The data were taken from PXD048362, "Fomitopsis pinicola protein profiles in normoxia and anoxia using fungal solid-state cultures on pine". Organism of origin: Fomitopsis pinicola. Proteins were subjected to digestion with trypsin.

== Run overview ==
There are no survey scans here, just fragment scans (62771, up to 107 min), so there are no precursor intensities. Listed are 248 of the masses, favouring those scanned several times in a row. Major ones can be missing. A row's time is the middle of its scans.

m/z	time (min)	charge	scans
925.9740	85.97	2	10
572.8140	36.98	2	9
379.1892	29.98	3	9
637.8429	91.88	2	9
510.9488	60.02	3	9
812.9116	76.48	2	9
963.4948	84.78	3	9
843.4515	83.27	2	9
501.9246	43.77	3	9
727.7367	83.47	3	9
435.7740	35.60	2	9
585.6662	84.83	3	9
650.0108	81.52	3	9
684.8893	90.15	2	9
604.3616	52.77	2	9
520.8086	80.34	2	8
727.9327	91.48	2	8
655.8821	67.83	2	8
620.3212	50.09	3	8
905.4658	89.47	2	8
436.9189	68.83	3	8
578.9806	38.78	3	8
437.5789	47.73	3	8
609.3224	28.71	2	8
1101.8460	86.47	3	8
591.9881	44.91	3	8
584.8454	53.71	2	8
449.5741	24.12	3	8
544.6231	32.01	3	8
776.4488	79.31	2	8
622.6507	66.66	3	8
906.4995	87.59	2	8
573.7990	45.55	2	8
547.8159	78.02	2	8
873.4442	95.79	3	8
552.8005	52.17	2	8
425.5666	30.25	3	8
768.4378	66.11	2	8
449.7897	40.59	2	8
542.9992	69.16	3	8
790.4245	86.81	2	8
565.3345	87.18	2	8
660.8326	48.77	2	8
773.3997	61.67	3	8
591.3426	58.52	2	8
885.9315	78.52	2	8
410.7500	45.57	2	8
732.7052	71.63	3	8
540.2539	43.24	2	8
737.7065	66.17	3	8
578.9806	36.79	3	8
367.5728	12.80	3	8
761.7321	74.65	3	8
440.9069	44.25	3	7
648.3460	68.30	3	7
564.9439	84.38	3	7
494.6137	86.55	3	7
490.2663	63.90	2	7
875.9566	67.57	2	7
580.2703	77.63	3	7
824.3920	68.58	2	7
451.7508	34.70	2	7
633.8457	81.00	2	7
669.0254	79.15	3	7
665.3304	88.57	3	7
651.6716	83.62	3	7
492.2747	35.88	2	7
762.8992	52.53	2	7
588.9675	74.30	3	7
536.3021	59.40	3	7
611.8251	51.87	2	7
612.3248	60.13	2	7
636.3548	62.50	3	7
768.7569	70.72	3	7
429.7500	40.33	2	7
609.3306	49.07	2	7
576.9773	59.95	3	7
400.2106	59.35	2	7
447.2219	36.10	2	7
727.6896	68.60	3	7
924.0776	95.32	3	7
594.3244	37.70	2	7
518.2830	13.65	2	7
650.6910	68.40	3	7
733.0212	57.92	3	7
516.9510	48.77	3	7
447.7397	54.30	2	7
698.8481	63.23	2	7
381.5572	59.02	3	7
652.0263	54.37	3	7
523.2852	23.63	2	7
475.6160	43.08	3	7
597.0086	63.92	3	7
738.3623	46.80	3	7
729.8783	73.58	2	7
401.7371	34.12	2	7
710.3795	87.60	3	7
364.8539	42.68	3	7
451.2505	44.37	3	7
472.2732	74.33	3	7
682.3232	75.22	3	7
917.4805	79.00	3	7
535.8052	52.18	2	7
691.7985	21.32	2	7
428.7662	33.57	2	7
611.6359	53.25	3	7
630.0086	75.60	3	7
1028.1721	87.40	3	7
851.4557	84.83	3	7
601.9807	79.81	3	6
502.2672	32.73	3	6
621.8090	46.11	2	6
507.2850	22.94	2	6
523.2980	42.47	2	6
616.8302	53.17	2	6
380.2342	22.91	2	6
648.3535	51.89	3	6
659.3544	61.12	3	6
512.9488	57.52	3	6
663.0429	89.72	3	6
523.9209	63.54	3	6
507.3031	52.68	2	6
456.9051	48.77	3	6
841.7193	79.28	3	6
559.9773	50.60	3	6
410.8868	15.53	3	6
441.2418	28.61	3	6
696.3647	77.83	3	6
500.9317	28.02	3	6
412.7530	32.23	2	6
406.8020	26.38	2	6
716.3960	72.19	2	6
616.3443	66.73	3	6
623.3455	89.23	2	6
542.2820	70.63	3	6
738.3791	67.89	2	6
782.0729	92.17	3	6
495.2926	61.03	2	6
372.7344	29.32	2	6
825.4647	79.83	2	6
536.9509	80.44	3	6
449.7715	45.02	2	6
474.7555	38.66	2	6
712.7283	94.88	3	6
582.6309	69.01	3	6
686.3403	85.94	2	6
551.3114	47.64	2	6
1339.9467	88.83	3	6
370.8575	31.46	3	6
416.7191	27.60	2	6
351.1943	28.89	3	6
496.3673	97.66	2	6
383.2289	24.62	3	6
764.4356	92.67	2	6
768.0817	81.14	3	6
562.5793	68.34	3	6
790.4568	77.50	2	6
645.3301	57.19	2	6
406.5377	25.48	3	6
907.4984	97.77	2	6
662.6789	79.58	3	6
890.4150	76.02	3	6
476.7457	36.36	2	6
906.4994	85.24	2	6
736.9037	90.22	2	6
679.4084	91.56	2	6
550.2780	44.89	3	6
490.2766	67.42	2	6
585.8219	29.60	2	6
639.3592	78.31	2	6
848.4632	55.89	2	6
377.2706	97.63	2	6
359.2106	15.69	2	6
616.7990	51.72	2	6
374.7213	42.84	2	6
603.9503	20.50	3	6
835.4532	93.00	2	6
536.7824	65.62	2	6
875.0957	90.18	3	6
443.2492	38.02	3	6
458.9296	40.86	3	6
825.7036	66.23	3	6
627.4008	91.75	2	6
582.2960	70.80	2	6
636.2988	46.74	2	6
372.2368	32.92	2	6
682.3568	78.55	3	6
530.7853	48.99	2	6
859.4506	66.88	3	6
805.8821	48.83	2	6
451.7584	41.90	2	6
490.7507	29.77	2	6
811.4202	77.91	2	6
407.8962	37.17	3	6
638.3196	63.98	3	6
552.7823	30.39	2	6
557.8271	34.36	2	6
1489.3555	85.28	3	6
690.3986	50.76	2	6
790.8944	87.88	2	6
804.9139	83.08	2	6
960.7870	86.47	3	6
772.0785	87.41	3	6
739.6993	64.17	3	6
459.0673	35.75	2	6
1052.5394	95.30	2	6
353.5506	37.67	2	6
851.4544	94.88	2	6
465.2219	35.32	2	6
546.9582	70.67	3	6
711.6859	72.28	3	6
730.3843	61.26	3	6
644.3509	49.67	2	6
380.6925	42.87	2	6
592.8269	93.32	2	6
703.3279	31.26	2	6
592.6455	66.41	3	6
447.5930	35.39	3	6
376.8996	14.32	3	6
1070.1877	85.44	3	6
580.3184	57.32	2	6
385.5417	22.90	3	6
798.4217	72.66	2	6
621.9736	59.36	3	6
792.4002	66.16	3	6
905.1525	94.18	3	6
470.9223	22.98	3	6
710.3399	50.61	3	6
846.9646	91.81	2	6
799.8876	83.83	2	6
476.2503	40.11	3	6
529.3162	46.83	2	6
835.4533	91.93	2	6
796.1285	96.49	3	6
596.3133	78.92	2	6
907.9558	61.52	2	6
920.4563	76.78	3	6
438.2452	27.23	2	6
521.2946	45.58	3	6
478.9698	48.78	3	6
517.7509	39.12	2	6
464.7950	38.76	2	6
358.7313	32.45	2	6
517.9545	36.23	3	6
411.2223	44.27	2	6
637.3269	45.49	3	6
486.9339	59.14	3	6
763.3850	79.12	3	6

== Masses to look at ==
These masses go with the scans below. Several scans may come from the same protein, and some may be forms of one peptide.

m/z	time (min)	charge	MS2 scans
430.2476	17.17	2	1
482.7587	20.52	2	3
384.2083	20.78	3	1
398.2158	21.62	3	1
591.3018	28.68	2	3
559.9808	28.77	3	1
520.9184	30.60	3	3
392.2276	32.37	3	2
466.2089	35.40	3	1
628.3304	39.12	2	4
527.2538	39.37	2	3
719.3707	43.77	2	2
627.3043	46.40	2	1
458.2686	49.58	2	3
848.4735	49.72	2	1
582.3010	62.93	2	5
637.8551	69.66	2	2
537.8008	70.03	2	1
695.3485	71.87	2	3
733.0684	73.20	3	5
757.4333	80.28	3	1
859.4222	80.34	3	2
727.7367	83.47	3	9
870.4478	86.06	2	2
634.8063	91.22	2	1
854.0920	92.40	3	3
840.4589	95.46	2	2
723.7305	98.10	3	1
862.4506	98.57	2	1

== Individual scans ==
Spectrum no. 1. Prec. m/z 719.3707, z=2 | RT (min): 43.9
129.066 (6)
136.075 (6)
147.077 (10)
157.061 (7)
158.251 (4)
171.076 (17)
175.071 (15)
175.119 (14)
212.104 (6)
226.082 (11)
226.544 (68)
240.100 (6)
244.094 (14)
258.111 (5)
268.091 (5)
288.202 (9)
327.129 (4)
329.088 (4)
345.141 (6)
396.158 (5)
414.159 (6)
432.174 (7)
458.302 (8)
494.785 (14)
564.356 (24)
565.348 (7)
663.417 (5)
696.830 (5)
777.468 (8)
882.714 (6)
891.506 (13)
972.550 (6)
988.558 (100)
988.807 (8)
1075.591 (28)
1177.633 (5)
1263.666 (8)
What each peak is: nothing assigned
Peptide candidates: no reliable match

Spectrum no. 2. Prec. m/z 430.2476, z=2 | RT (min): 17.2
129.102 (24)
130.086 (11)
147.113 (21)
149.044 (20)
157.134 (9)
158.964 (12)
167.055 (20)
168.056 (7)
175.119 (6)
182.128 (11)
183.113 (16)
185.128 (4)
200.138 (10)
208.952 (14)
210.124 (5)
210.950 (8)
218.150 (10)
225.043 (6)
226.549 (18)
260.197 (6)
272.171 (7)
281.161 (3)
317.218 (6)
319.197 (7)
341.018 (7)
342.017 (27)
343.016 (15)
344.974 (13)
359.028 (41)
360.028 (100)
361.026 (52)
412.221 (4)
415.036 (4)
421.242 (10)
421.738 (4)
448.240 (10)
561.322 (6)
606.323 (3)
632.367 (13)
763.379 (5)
What each peak is: y_1-H2O at 129.10, y_1-NH3 at 130.09, y_1 at 147.11, a_2 at 200.14, b_2-H2O at 210.12, y_2 at 218.15, y_3 at 319.20, parent-H2O(2+) at 421.24, parent-NH3(2+) at 421.74, y_4 at 448.24, y_5 at 561.32
Peptide candidates: {"QVAIETAK": "firm"}

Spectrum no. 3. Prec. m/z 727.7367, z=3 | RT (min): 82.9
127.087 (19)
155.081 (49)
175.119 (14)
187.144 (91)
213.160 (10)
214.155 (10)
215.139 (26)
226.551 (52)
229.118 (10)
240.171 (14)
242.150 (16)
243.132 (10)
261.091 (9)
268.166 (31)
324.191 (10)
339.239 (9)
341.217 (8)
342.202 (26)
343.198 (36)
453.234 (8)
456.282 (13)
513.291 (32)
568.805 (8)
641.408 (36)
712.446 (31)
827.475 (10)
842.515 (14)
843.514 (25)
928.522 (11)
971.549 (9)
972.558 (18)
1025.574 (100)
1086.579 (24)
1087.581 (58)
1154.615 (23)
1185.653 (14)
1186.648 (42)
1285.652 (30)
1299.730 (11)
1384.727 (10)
What each peak is: y_1 at 175.12, a_2 at 187.14, internal-LV at 213.16, internal-IQ-CO at 214.16, b_2 at 215.14, internal-VE at 229.12, internal-IQ at 242.15, internal-EL at 243.13, internal-ME at 261.09, internal-LVE-H2O at 324.19, internal-QLV at 341.22, internal-LVE at 342.20, b_3 at 343.20, b_4 at 456.28, y_10(2+) at 513.29, y_11-H2O(2+) at 568.81, y_6 at 641.41, y_7 at 712.45, y_8 at 827.48, y_9 at 928.52, y_10 at 1025.57, y_11 at 1154.62, y_12 at 1285.65, y_13 at 1384.73
Peptide candidates: {"TIQLVELVMEPTDAPGALKR": "firm"}
Another precursor seems to contribute: GPIVDEGALVDVLR [z=2] - b_2 at 155.08, b_3 at 268.17, y_8 at 842.52, y_9 at 971.55, y_10 at 1086.58, y_11 at 1185.65

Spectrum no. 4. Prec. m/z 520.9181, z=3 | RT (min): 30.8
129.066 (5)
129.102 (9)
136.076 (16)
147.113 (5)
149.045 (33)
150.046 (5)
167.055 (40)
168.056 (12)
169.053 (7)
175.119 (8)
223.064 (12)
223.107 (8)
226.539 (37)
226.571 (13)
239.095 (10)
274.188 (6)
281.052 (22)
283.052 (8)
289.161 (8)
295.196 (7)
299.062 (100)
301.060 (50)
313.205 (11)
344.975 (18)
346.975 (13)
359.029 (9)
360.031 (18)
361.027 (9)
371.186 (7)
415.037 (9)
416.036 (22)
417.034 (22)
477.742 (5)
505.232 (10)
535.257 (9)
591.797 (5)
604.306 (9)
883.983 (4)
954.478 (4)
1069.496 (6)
What each peak is: b_2 at 129.07, imm. Y at 136.08, y_1 at 175.12, y_3 at 289.16, y_7(2+) at 371.19, y_10(2+) at 477.74, y_5 at 505.23, y_11(2+) at 535.26, y_12(2+) at 591.80, y_6 at 604.31, y_10 at 954.48, y_11 at 1069.50
Peptide candidates: {"AGSYIDGGVHVTDGGR": "firm"}

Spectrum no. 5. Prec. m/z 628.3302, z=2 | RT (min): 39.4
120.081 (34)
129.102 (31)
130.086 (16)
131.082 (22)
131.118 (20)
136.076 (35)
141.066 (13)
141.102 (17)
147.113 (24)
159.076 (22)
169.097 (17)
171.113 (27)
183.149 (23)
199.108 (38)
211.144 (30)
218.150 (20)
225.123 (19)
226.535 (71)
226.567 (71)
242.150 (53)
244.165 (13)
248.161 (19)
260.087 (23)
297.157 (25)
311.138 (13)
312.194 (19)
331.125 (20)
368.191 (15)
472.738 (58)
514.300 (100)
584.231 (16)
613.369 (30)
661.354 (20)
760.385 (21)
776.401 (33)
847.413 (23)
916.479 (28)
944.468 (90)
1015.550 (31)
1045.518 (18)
What each peak is: y_1-H2O at 129.10, y_1-NH3 at 130.09, y_1 at 147.11, a_2 at 183.15, b_2 at 211.14, y_2 at 248.16, b_3 at 312.19, y_10(2+) at 472.74, y_7 at 661.35, y_9 at 847.41, y_10 at 944.47, y_11 at 1045.52
Peptide candidates: {"LPTPADAGGDITK": "firm"}

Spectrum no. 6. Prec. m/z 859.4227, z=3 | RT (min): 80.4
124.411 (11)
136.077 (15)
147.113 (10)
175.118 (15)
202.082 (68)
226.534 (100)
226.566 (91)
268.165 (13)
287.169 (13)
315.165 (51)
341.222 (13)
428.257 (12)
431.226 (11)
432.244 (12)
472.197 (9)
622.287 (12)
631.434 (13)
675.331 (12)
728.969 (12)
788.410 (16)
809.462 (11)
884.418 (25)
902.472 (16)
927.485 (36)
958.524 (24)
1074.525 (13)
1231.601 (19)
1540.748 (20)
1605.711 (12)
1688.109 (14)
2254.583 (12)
What each peak is: imm. Y at 136.08, y_1 at 147.11, b_2 at 202.08, internal-PGL at 268.17, a_3 at 287.17, b_3 at 315.17, b_4 at 428.26, internal-PGLY at 431.23, y_4 at 432.24, y_6 at 675.33, y_7 at 788.41, b_8 at 809.46, y_16(2+) at 884.42, y_9 at 958.52, y_15-CH4SO at 1540.75
Peptide candidates: {"SNLINPGLYPSEM(+15.99)ADGLINEDAVK": "good"}

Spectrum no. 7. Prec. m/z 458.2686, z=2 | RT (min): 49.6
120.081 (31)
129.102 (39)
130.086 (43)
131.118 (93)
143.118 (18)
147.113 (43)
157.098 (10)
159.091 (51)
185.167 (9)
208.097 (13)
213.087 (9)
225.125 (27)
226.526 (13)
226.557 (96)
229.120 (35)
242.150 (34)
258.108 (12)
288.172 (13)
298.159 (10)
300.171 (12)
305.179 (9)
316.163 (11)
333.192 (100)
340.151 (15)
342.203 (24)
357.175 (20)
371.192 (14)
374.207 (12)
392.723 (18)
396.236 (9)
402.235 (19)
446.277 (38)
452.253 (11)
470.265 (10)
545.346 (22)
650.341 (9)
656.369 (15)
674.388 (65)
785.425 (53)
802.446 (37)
What each peak is: y_1-H2O at 129.10, y_1-NH3 at 130.09, y_1 at 147.11, imm. W at 159.09, b_2-NH3 at 225.13, internal-EV at 229.12, b_2 at 242.15, internal-QE at 258.11, internal-LW at 300.17, y_2-NH3 at 316.16, y_2 at 333.19, internal-EVL at 342.20, internal-QEV at 357.18, b_3 at 371.19, y_6-H2O(2+) at 392.72, y_3 at 446.28, b_4-H2O at 452.25, b_4 at 470.27, y_4 at 545.35, y_5 at 674.39, y_6-NH3 at 785.43, y_6 at 802.45
Peptide candidates: {"LQEVLWK": "firm"}

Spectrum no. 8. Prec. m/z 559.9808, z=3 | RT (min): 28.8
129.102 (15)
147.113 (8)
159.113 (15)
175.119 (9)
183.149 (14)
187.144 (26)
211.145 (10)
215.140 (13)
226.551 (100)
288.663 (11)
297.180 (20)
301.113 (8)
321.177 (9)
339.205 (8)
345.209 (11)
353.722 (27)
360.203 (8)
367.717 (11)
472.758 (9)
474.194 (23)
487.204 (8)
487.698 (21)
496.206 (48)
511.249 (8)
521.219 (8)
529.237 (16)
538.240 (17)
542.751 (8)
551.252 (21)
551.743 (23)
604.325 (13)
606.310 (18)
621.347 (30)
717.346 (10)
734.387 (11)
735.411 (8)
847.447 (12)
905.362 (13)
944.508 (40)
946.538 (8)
What each peak is: y_1-H2O at 129.10, y_1 at 147.11, internal-QGD at 301.11, y_3 at 321.18, internal-PIQ at 339.21, b_7(2+) at 367.72, y_9(2+) at 472.76, internal-PIQGD at 511.25, b_6-NH3 at 604.33, y_6 at 606.31, b_6 at 621.35, y_7-NH3 at 717.35, y_8 at 847.45, y_9 at 944.51
Peptide candidates: {"AKHGNIIPIQGDISSK": "good"}

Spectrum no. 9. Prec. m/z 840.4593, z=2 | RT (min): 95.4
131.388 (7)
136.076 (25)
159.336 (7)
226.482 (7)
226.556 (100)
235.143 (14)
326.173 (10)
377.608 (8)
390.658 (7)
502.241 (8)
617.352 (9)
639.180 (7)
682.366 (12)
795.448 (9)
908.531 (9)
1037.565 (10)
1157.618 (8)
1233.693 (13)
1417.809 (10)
What each peak is: imm. Y at 136.08, a_2 at 235.14, internal-PVE at 326.17, y_10(2+) at 617.35, y_5 at 682.37, y_6 at 795.45, y_7 at 908.53, y_8 at 1037.57, y_10 at 1233.69
Peptide candidates: {"VYPSPVELIMIYQK": "good"}

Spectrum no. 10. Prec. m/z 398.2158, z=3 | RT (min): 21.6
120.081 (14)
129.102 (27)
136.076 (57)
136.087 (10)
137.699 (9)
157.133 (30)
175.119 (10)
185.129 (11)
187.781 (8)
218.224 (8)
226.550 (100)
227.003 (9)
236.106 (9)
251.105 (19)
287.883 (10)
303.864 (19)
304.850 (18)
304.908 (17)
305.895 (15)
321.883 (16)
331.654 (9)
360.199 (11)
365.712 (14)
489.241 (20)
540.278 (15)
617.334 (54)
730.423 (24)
What each peak is: imm. Y at 136.08, a_2 at 157.13, y_1 at 175.12, b_2 at 185.13, y_3 at 360.20, y_6(2+) at 365.71, y_4 at 489.24, y_9(2+) at 540.28, y_5 at 617.33, y_6 at 730.42
Peptide candidates: {"LADYIKEQGR": "firm"}

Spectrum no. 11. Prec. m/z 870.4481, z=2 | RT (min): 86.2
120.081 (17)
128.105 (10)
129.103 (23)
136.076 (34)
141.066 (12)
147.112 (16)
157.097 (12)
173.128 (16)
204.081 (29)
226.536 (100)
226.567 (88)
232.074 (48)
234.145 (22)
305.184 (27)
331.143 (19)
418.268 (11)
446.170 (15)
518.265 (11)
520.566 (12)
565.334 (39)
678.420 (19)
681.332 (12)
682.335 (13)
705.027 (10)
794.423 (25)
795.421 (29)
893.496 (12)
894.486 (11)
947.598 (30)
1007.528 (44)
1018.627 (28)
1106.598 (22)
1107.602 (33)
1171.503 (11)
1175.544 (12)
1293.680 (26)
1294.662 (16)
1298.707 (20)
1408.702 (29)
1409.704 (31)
What each peak is: imm. F at 120.08, a_2 at 129.10, y_1 at 147.11, b_2 at 157.10, y_2 at 234.15, y_3 at 305.18, y_4 at 418.27, y_5 at 565.33, y_6 at 678.42, y_9 at 947.60, y_10 at 1018.63, b_12 at 1175.54
Peptide candidates: {"VGSTDDM(+15.99)AGLVIFLASK": "firm"}
Another precursor seems to contribute: C(+57.02)AVDWVNVLYQSGAR [z=2] - b_2 at 232.07, b_3 at 331.14, b_4 at 446.17, y_5 at 518.27, y_6 at 681.33, y_9 at 1007.53, y_10 at 1106.60

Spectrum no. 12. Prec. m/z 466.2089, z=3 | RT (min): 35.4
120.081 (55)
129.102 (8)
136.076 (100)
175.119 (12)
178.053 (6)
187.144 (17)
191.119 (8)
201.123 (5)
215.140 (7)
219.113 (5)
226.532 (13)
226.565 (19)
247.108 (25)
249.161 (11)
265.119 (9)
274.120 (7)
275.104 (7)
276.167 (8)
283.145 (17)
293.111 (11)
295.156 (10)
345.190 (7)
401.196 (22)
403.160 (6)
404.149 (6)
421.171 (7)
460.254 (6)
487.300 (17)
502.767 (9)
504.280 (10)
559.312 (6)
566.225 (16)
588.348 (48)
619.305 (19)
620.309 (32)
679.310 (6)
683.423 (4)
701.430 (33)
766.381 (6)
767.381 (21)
What each peak is: imm. F at 120.08, y_1 at 175.12, a_2 at 191.12, b_2 at 219.11, y_4(2+) at 295.16, y_6(2+) at 401.20
Peptide candidates: {"FAFDDPDERER": "firm"}

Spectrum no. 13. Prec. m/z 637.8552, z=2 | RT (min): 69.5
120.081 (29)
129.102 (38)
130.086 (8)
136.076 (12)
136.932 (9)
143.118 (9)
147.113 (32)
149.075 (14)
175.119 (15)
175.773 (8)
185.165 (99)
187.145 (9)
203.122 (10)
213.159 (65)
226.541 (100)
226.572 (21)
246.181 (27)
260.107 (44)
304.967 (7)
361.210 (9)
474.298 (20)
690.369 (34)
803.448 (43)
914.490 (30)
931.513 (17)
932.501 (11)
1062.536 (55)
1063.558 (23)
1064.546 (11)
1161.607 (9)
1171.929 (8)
What each peak is: y_1-H2O at 129.10, y_1-NH3 at 130.09, y_1 at 147.11, a_2 at 185.17, b_2 at 213.16, y_2 at 246.18, internal-MQ at 260.11, y_3 at 361.21, y_4 at 474.30, y_6 at 690.37, y_7 at 803.45, b_8 at 914.49, y_8 at 931.51, y_9 at 1062.54, y_10 at 1161.61
Peptide candidates: {"IVMQLTDLDVK": "firm"}

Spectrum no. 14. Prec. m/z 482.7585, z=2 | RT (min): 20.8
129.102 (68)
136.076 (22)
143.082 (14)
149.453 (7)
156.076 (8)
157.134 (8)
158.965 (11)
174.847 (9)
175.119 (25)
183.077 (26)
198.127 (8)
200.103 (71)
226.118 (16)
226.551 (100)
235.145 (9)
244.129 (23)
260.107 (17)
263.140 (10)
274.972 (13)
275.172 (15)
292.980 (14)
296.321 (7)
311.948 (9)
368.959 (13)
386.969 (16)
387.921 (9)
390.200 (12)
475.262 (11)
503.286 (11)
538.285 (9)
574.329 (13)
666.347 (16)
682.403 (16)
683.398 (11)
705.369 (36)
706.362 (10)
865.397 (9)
What each peak is: imm. Y at 136.08, b_2-NH3 at 183.08, b_2 at 200.10, y_2 at 275.17, y_3 at 390.20, y_4 at 503.29, y_5 at 666.35
Peptide candidates: {"AQVYLDKQ": "firm"}

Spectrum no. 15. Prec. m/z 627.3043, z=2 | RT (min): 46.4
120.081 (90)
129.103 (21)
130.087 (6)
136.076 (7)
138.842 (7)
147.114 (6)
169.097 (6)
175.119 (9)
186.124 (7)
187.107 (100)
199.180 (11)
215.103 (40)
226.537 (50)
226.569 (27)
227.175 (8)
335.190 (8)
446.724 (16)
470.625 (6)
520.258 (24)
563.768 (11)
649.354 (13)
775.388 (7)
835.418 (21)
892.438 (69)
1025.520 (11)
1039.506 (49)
What each peak is: imm. F at 120.08, y_1-H2O at 129.10, y_1-NH3 at 130.09, y_1 at 147.11, internal-GK at 186.12, a_2 at 187.11, b_2 at 215.10, y_3 at 335.19, y_9(2+) at 446.72, y_10(2+) at 520.26, y_6 at 649.35, y_8 at 835.42, y_9 at 892.44, y_10 at 1039.51
Peptide candidates: {"DVFGGEEGKTSK": "firm"}

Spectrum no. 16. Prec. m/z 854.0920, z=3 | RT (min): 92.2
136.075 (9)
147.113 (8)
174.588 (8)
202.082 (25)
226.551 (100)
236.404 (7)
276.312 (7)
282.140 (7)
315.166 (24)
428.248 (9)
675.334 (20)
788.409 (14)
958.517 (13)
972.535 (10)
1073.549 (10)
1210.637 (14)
Against scan 6, this peptide measures about 15.99 Da lighter. The peaks in common include scan 6's b_2, b_3, b_4, y_1, y_6, y_7 and y_9.
What each peak is: imm. Y at 136.08, y_1 at 147.11, b_2 at 202.08, b_3 at 315.17, b_4 at 428.25, y_6 at 675.33, y_7 at 788.41, y_9 at 958.52, y_10 at 1073.55
Peptide candidates: {"SNLINPGLYPSEMADGLINEDAVK": "good"}

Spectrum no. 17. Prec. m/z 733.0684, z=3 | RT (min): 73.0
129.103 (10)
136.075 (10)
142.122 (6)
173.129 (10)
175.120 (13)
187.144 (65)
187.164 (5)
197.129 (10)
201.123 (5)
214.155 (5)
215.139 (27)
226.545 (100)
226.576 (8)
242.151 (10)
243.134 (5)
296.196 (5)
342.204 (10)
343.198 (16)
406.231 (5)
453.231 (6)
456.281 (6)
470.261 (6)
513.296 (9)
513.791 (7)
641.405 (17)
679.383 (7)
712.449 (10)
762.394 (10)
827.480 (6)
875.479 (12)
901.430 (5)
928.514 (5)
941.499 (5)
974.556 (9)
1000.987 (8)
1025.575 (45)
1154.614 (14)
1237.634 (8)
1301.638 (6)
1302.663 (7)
Against scan 3, this peptide measures about 16.00 Da heavier. Shared peaks include scan 3's y_1, y_6, y_7, y_8, y_9, y_10, y_10(2+) and y_11. Shifted by that mass: scan 3's y_12 to 1301.64.
What each peak is: y_1 at 175.12, a_2 at 187.14, b_2-H2O at 197.13, internal-IQ-CO at 214.16, b_2 at 215.14, internal-IQ at 242.15, internal-EL at 243.13, internal-LVE at 342.20, b_3 at 343.20, b_4 at 456.28, internal-QLVE at 470.26, y_10(2+) at 513.30, y_6 at 641.41, y_7 at 712.45, y_8 at 827.48, y_9 at 928.51, y_10 at 1025.58, y_11 at 1154.61, y_12 at 1301.64
Peptide candidates: {"TIQLVELVM(+15.99)EPTDAPGALKR": "firm"}

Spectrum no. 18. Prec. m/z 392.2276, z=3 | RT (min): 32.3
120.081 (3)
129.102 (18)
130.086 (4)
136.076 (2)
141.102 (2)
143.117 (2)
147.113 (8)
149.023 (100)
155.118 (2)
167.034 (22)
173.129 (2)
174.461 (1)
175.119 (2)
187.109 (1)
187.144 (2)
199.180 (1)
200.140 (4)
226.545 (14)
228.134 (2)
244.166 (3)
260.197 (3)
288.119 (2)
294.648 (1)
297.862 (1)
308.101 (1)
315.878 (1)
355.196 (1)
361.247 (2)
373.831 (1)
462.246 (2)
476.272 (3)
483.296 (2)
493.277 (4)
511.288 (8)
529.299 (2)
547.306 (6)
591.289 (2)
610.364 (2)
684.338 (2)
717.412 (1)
What each peak is: y_1-H2O at 129.10, y_1-NH3 at 130.09, y_1 at 147.11, y_2 at 260.20, y_3 at 361.25, y_4 at 476.27, b_5-H2O at 511.29, b_5 at 529.30, y_5 at 547.31, b_6-H2O at 610.36, y_7 at 717.41
Peptide candidates: {"ESLKAVADTIK": "firm"}

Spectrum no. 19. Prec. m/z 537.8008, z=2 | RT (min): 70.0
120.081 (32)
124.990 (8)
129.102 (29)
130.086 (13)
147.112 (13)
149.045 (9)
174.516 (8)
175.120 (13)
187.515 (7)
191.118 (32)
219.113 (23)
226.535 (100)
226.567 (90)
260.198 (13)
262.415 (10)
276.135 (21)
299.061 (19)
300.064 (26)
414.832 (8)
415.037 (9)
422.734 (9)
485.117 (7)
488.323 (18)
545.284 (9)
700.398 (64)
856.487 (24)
What each peak is: imm. F at 120.08, y_1 at 175.12, a_2 at 191.12, b_2 at 219.11, b_3 at 276.14, y_4 at 488.32, y_6 at 700.40, y_8 at 856.49
Peptide candidates: {"AFGVPDSILR": "firm"}

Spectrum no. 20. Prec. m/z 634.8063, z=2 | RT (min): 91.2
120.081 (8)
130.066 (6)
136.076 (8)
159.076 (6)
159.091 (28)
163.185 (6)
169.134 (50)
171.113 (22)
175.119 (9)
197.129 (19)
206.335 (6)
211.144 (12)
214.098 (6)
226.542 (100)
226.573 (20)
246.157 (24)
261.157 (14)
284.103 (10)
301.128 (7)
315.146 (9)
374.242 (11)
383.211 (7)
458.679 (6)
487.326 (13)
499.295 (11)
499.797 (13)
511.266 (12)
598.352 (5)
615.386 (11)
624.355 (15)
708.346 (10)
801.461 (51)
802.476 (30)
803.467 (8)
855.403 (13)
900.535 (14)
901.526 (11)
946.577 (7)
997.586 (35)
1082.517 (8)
What each peak is: nothing assigned
Peptide candidates: unknown
A peptide near this m/z would explain some peaks: LGVPVWQLLGGK [z=2] - b_2 at 171.11, y_3 at 261.16, y_4 at 374.24, y_5 at 487.33, y_6 at 615.39, y_7 at 801.46, y_8 at 900.54, y_9 at 997.59

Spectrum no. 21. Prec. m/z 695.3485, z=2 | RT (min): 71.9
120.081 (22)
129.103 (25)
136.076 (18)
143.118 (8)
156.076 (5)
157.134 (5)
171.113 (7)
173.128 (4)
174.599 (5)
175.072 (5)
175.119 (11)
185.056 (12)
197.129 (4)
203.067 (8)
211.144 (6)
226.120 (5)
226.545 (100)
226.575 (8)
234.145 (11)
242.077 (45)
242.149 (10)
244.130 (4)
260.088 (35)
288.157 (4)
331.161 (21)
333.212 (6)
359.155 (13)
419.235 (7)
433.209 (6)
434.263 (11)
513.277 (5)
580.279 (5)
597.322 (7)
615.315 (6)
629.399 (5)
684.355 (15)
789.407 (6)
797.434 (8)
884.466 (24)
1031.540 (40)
What each peak is: imm. F at 120.08, y_1-H2O at 129.10, imm. Y at 136.08, a_2 at 175.07, b_2-H2O at 185.06, b_2 at 203.07, internal-SGV-H2O at 226.12, y_2 at 234.15, b_3-H2O at 242.08, internal-SGV at 244.13, b_3 at 260.09, internal-SLS at 288.16, a_4 at 331.16, y_3 at 333.21, b_4 at 359.16, y_4 at 434.26, y_5 at 597.32, y_6 at 684.36, y_7 at 797.43, y_8 at 884.47, y_9 at 1031.54
Peptide candidates: {"DSGVFSLSYTVSK": "firm"}

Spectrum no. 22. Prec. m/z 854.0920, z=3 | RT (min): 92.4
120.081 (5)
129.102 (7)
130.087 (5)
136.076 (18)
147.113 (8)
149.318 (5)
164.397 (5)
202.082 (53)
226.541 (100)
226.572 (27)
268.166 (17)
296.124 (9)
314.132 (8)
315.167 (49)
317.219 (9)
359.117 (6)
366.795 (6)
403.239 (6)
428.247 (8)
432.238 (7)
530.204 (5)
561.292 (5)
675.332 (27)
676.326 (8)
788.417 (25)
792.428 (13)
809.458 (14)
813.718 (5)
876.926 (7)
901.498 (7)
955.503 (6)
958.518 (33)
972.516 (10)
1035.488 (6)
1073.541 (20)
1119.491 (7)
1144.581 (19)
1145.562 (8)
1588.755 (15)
The same precursor as scan 16 and at about the same time. Shared peaks include that scan's b_2, b_3, b_4, y_1, y_6, y_7, y_9 and y_10.
What each peak is: y_1-H2O at 129.10, y_1-NH3 at 130.09, imm. Y at 136.08, y_1 at 147.11, b_2 at 202.08, internal-PGL at 268.17, b_3 at 315.17, y_3 at 317.22, b_4 at 428.25, y_5 at 561.29, y_6 at 675.33, y_7 at 788.42, b_8-NH3 at 792.43, b_8 at 809.46, y_8 at 901.50, b_9-NH3 at 955.50, y_9 at 958.52, b_9 at 972.52, y_10 at 1073.54, y_11 at 1144.58, y_15 at 1588.76
Peptide candidates: {"SNLINPGLYPSEMADGLINEDAVK": "firm"}

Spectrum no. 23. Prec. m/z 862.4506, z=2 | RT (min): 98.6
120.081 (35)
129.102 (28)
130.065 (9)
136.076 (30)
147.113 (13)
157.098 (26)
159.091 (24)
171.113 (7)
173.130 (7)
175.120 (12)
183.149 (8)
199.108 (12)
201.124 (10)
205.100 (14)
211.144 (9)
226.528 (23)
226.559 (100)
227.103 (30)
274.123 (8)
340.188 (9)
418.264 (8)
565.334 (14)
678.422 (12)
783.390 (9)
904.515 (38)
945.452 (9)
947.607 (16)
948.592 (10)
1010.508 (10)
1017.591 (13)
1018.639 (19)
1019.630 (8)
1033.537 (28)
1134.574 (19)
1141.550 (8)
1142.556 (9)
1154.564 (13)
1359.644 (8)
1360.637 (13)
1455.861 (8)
Compared with scan 11, this peptide measures about 15.99 Da lighter. Recurring here: that scan's b_2, y_1, y_4, y_5, y_6, y_9 and y_10.
What each peak is: imm. F at 120.08, a_2 at 129.10, y_1 at 147.11, b_2 at 157.10, y_4 at 418.26, y_5 at 565.33, y_6 at 678.42, y_9 at 947.61, y_10 at 1018.64, b_12-H2O at 1141.55, b_12-H2O M+1 at 1142.56
Peptide candidates: {"VGSTDDMAGLVIFLASK": "good"}

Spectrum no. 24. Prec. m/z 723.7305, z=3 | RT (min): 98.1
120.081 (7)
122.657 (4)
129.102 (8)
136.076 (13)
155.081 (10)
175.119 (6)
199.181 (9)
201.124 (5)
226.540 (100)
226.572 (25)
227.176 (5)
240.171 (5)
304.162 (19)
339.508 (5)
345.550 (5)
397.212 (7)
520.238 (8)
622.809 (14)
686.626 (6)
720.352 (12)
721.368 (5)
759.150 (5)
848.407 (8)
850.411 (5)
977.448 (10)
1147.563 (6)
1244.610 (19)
What each peak is: y_1 at 175.12, a_2 at 199.18, b_2 at 227.18, y_2 at 304.16, y_4 at 520.24, y_11(2+) at 622.81, y_6 at 720.35, y_7 at 848.41, y_8 at 977.45, y_10 at 1147.56, y_11 at 1244.61
Peptide candidates: {"LLSSVLGAALPGLEQSITDER": "good"}

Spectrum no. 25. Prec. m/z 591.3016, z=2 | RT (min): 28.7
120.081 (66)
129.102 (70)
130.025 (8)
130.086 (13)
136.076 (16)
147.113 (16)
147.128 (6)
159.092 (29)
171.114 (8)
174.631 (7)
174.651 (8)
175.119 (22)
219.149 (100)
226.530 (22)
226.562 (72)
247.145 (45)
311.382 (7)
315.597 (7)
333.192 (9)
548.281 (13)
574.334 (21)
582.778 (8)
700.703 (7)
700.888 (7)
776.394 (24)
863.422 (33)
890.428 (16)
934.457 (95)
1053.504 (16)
What each peak is: y_1-H2O at 129.10, y_1-NH3 at 130.09, imm. Y at 136.08, y_1 at 147.11, imm. W at 159.09, y_2 at 333.19, y_4 at 548.28, y_6 at 776.39, y_7 at 890.43, y_8 at 1053.50
Peptide candidates: {"KYNDITNWK": "firm"}

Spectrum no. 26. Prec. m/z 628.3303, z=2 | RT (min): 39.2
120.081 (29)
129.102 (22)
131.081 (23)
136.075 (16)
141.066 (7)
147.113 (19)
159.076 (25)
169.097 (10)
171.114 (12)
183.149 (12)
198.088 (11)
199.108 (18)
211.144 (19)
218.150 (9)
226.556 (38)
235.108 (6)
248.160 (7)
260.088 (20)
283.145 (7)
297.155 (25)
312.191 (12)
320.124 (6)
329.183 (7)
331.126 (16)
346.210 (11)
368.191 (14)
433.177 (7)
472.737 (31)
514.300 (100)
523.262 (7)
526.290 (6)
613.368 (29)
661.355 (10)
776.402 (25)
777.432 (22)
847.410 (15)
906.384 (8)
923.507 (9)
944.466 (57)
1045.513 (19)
Same precursor as scan 5 and at about the same time. The peaks in common include scan 5's b_3, y_1, y_2, y_7, y_9, y_10, y_10(2+) and y_11.
What each peak is: y_1-H2O at 129.10, y_1 at 147.11, a_2 at 183.15, b_2 at 211.14, y_2 at 248.16, b_3 at 312.19, y_10(2+) at 472.74, y_11(2+) at 523.26, y_7 at 661.36, y_9 at 847.41, y_10 at 944.47, y_11 at 1045.51
Peptide candidates: {"LPTPADAGGDITK": "firm"}
Another precursor seems to contribute: ASGDFYVPAQAK [z=2] - b_2 at 159.08, y_2 at 218.15, b_4 at 331.13, y_3 at 346.21, y_5 at 514.30, y_6 at 613.37

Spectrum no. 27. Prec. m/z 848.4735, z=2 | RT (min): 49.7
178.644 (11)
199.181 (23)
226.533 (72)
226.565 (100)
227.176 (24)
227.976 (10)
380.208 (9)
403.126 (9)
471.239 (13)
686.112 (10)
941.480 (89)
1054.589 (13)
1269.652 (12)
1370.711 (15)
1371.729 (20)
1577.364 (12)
What each peak is: a_2 at 199.18, b_2 at 227.18, y_8(2+) at 471.24, y_8 at 941.48, y_11 at 1269.65, y_12 at 1370.71
Peptide candidates: {"LIVTNTLPQQENVAR": "good"}

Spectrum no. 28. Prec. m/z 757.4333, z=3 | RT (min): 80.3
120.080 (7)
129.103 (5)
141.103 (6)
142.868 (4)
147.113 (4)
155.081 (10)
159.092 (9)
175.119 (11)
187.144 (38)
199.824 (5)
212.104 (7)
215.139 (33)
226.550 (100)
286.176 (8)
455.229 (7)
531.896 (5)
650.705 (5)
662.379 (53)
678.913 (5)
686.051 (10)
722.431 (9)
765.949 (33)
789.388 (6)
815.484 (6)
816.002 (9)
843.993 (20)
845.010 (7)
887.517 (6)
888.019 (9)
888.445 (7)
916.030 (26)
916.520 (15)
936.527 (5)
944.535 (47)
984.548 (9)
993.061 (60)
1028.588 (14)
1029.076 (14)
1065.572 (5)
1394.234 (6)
What each peak is: internal-PG at 155.08, y_1 at 175.12, a_2 at 187.14, internal-PGG at 212.10, b_2 at 215.14, b_3 at 286.18, y_21(3+) at 662.38, y_13(2+) at 678.91, y_22(3+) at 686.05, y_14(2+) at 722.43, y_15(2+) at 765.95, y_16(2+) at 815.48, y_17(2+) at 843.99, y_18(2+) at 887.52, y_18(2+) M+1 at 888.02, y_19(2+) at 916.03, y_20(2+) at 944.54, y_21-NH3(2+) at 984.55, y_21(2+) at 993.06, y_22(2+) at 1028.59
Peptide candidates: {"TLAPGGSGVSSGVITIASLASLRR": "good"}

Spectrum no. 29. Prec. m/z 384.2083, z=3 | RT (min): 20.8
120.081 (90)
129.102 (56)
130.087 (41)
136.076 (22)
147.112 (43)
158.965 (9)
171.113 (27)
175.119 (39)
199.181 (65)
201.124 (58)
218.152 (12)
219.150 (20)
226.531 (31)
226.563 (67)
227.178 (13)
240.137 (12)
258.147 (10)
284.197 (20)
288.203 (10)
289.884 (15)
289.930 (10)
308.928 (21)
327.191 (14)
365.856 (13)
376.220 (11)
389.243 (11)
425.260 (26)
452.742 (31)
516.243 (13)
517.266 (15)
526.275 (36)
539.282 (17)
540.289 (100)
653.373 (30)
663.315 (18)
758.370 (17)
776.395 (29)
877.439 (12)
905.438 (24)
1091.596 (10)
What each peak is: nothing assigned
Peptide candidates: no reliable match

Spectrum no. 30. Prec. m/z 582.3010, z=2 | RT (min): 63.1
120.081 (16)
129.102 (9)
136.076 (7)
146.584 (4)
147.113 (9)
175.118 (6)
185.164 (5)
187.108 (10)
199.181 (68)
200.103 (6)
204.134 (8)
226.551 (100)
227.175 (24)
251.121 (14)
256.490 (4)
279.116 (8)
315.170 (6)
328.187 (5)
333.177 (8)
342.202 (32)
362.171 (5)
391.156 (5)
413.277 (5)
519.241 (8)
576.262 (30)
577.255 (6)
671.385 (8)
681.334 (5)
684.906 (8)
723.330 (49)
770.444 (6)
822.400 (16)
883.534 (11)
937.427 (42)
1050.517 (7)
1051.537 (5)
What each peak is: imm. F at 120.08, y_1-H2O at 129.10, y_1 at 147.11, y_2-NH3 at 187.11, a_2 at 199.18, y_2 at 204.13, b_2 at 227.18, y_5-H2O(2+) at 251.12, y_3-H2O at 315.17, internal-LDV at 328.19, y_3 at 333.18, b_3 at 342.20, y_7(2+) at 362.17, y_5 at 519.24, y_6 at 576.26, y_7 at 723.33, y_8 at 822.40, y_9 at 937.43, y_10 at 1050.52
Peptide candidates: {"LLDVFGGEEGK": "firm"}

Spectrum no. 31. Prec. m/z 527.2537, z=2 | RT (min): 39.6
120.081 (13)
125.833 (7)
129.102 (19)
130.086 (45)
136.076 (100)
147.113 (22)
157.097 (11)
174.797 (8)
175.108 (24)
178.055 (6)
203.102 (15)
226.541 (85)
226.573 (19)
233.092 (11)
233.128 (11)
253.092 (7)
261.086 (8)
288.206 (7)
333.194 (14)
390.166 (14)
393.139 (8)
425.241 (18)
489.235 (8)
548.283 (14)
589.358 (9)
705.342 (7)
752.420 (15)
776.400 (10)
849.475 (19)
Compared with scan 25, this peptide measures about 128.10 Da lighter. Shared peaks include scan 25's y_1, y_2, y_4 and y_6.
What each peak is: y_1-H2O at 129.10, y_1-NH3 at 130.09, imm. Y at 136.08, y_1 at 147.11, b_2-NH3 at 261.09, y_2 at 333.19, b_3 at 393.14, y_4 at 548.28, y_6 at 776.40
Peptide candidates: {"YNDITNWK": "firm"}

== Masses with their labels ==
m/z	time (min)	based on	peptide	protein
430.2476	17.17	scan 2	QVAIETAK	Mitochondrial import receptor subunit TOM20 (S8EH97)
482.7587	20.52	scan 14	AQVYLDKQ	Mitochondrial import receptor subunit TOM20 (S8EH97)
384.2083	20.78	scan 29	unassigned	-
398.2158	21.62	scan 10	LADYIKEQGR	Mitochondrial import receptor subunit TOM20 (S8EH97)
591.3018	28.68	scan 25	KYNDITNWK	Pyruvate decarboxylase (S8DTF3)
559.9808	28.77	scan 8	AKHGNIIPIQGDISSK	NAD-binding protein (S8DQE6)
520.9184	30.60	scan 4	AGSYIDGGVHVTDGGR	NAD-binding protein (S8DQE6)
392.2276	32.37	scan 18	ESLKAVADTIK	NAD-binding protein (S8DQE6)
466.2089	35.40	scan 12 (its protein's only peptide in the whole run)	FAFDDPDERER	p-loop containing nucleoside triphosphate hydrolase protein (A0A165QKD1) (rests on one peptide)
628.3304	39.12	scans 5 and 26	LPTPADAGGDITK	NAD-binding protein (S8DQE6)
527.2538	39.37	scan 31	YNDITNWK	Pyruvate decarboxylase (S8DTF3)
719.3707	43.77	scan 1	unassigned	-
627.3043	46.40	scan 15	DVFGGEEGKTSK	Pyruvate decarboxylase (S8DTF3)
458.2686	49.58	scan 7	LQEVLWK	NAD-binding protein (S8DQE6)
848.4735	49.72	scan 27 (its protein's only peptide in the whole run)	LIVTNTLPQQENVAR	ribose-phosphate diphosphokinase (S8EJD5) (rests on one peptide)
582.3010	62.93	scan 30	LLDVFGGEEGK	Pyruvate decarboxylase (S8DTF3)
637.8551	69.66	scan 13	IVMQLTDLDVK	Mitochondrial import receptor subunit TOM20 (S8EH97)
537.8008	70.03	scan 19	AFGVPDSILR	Small ribosomal subunit protein mS29 (S8FP50)
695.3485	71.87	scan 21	DSGVFSLSYTVSK	NAD-binding protein (S8DQE6)
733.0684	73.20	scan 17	TIQLVELVM(+15.99)EPTDAPGALKR	Pyruvate decarboxylase (S8DTF3)
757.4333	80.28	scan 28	TLAPGGSGVSSGVITIASLASLRR	NAD-binding protein (S8DQE6)
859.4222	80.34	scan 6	SNLINPGLYPSEM(+15.99)ADGLINEDAVK	NAD-binding protein (S8DQE6)
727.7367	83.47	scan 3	TIQLVELVMEPTDAPGALKR	Pyruvate decarboxylase (S8DTF3)
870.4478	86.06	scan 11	VGSTDDM(+15.99)AGLVIFLASK	NAD-binding protein (S8DQE6)
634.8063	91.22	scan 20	unassigned	-
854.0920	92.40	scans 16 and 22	SNLINPGLYPSEMADGLINEDAVK	NAD-binding protein (S8DQE6)
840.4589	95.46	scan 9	VYPSPVELIMIYQK	Mitochondrial import receptor subunit TOM20 (S8EH97)
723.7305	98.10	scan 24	LLSSVLGAALPGLEQSITDER	Mitochondrial import receptor subunit TOM20 (S8EH97)
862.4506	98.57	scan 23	VGSTDDMAGLVIFLASK	NAD-binding protein (S8DQE6)

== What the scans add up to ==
- Scans 2, 9, 10, 13, 14 and 24: 6 peptides of Mitochondrial import receptor subunit TOM20 (FOMPIDRAFT_1022232, S8EH97, Fomitopsis schrenkii). These scans cover residues 123-136, 145-155, 291-300, 313-320, 366-386 and 548-555 of its 555 residues.
- Scans 3, 15, 17, 25, 30 and 31: 5 peptides of Pyruvate decarboxylase (FOMPIDRAFT_1025354, S8DTF3, Fomitopsis schrenkii). These scans cover residues 504-512, 516-529 and 553-572 of its 589 residues.
- Scans 4, 5, 6, 7, 8, 11, 16, 18, 21, 22, 23, 26 and 28: 9 peptides of NAD-binding protein (FOMPIDRAFT_152453, S8DQE6, Fomitopsis schrenkii). These scans cover residues 60-86, 109-128, 164-200, 221-244 and 252-284 of its 292 residues.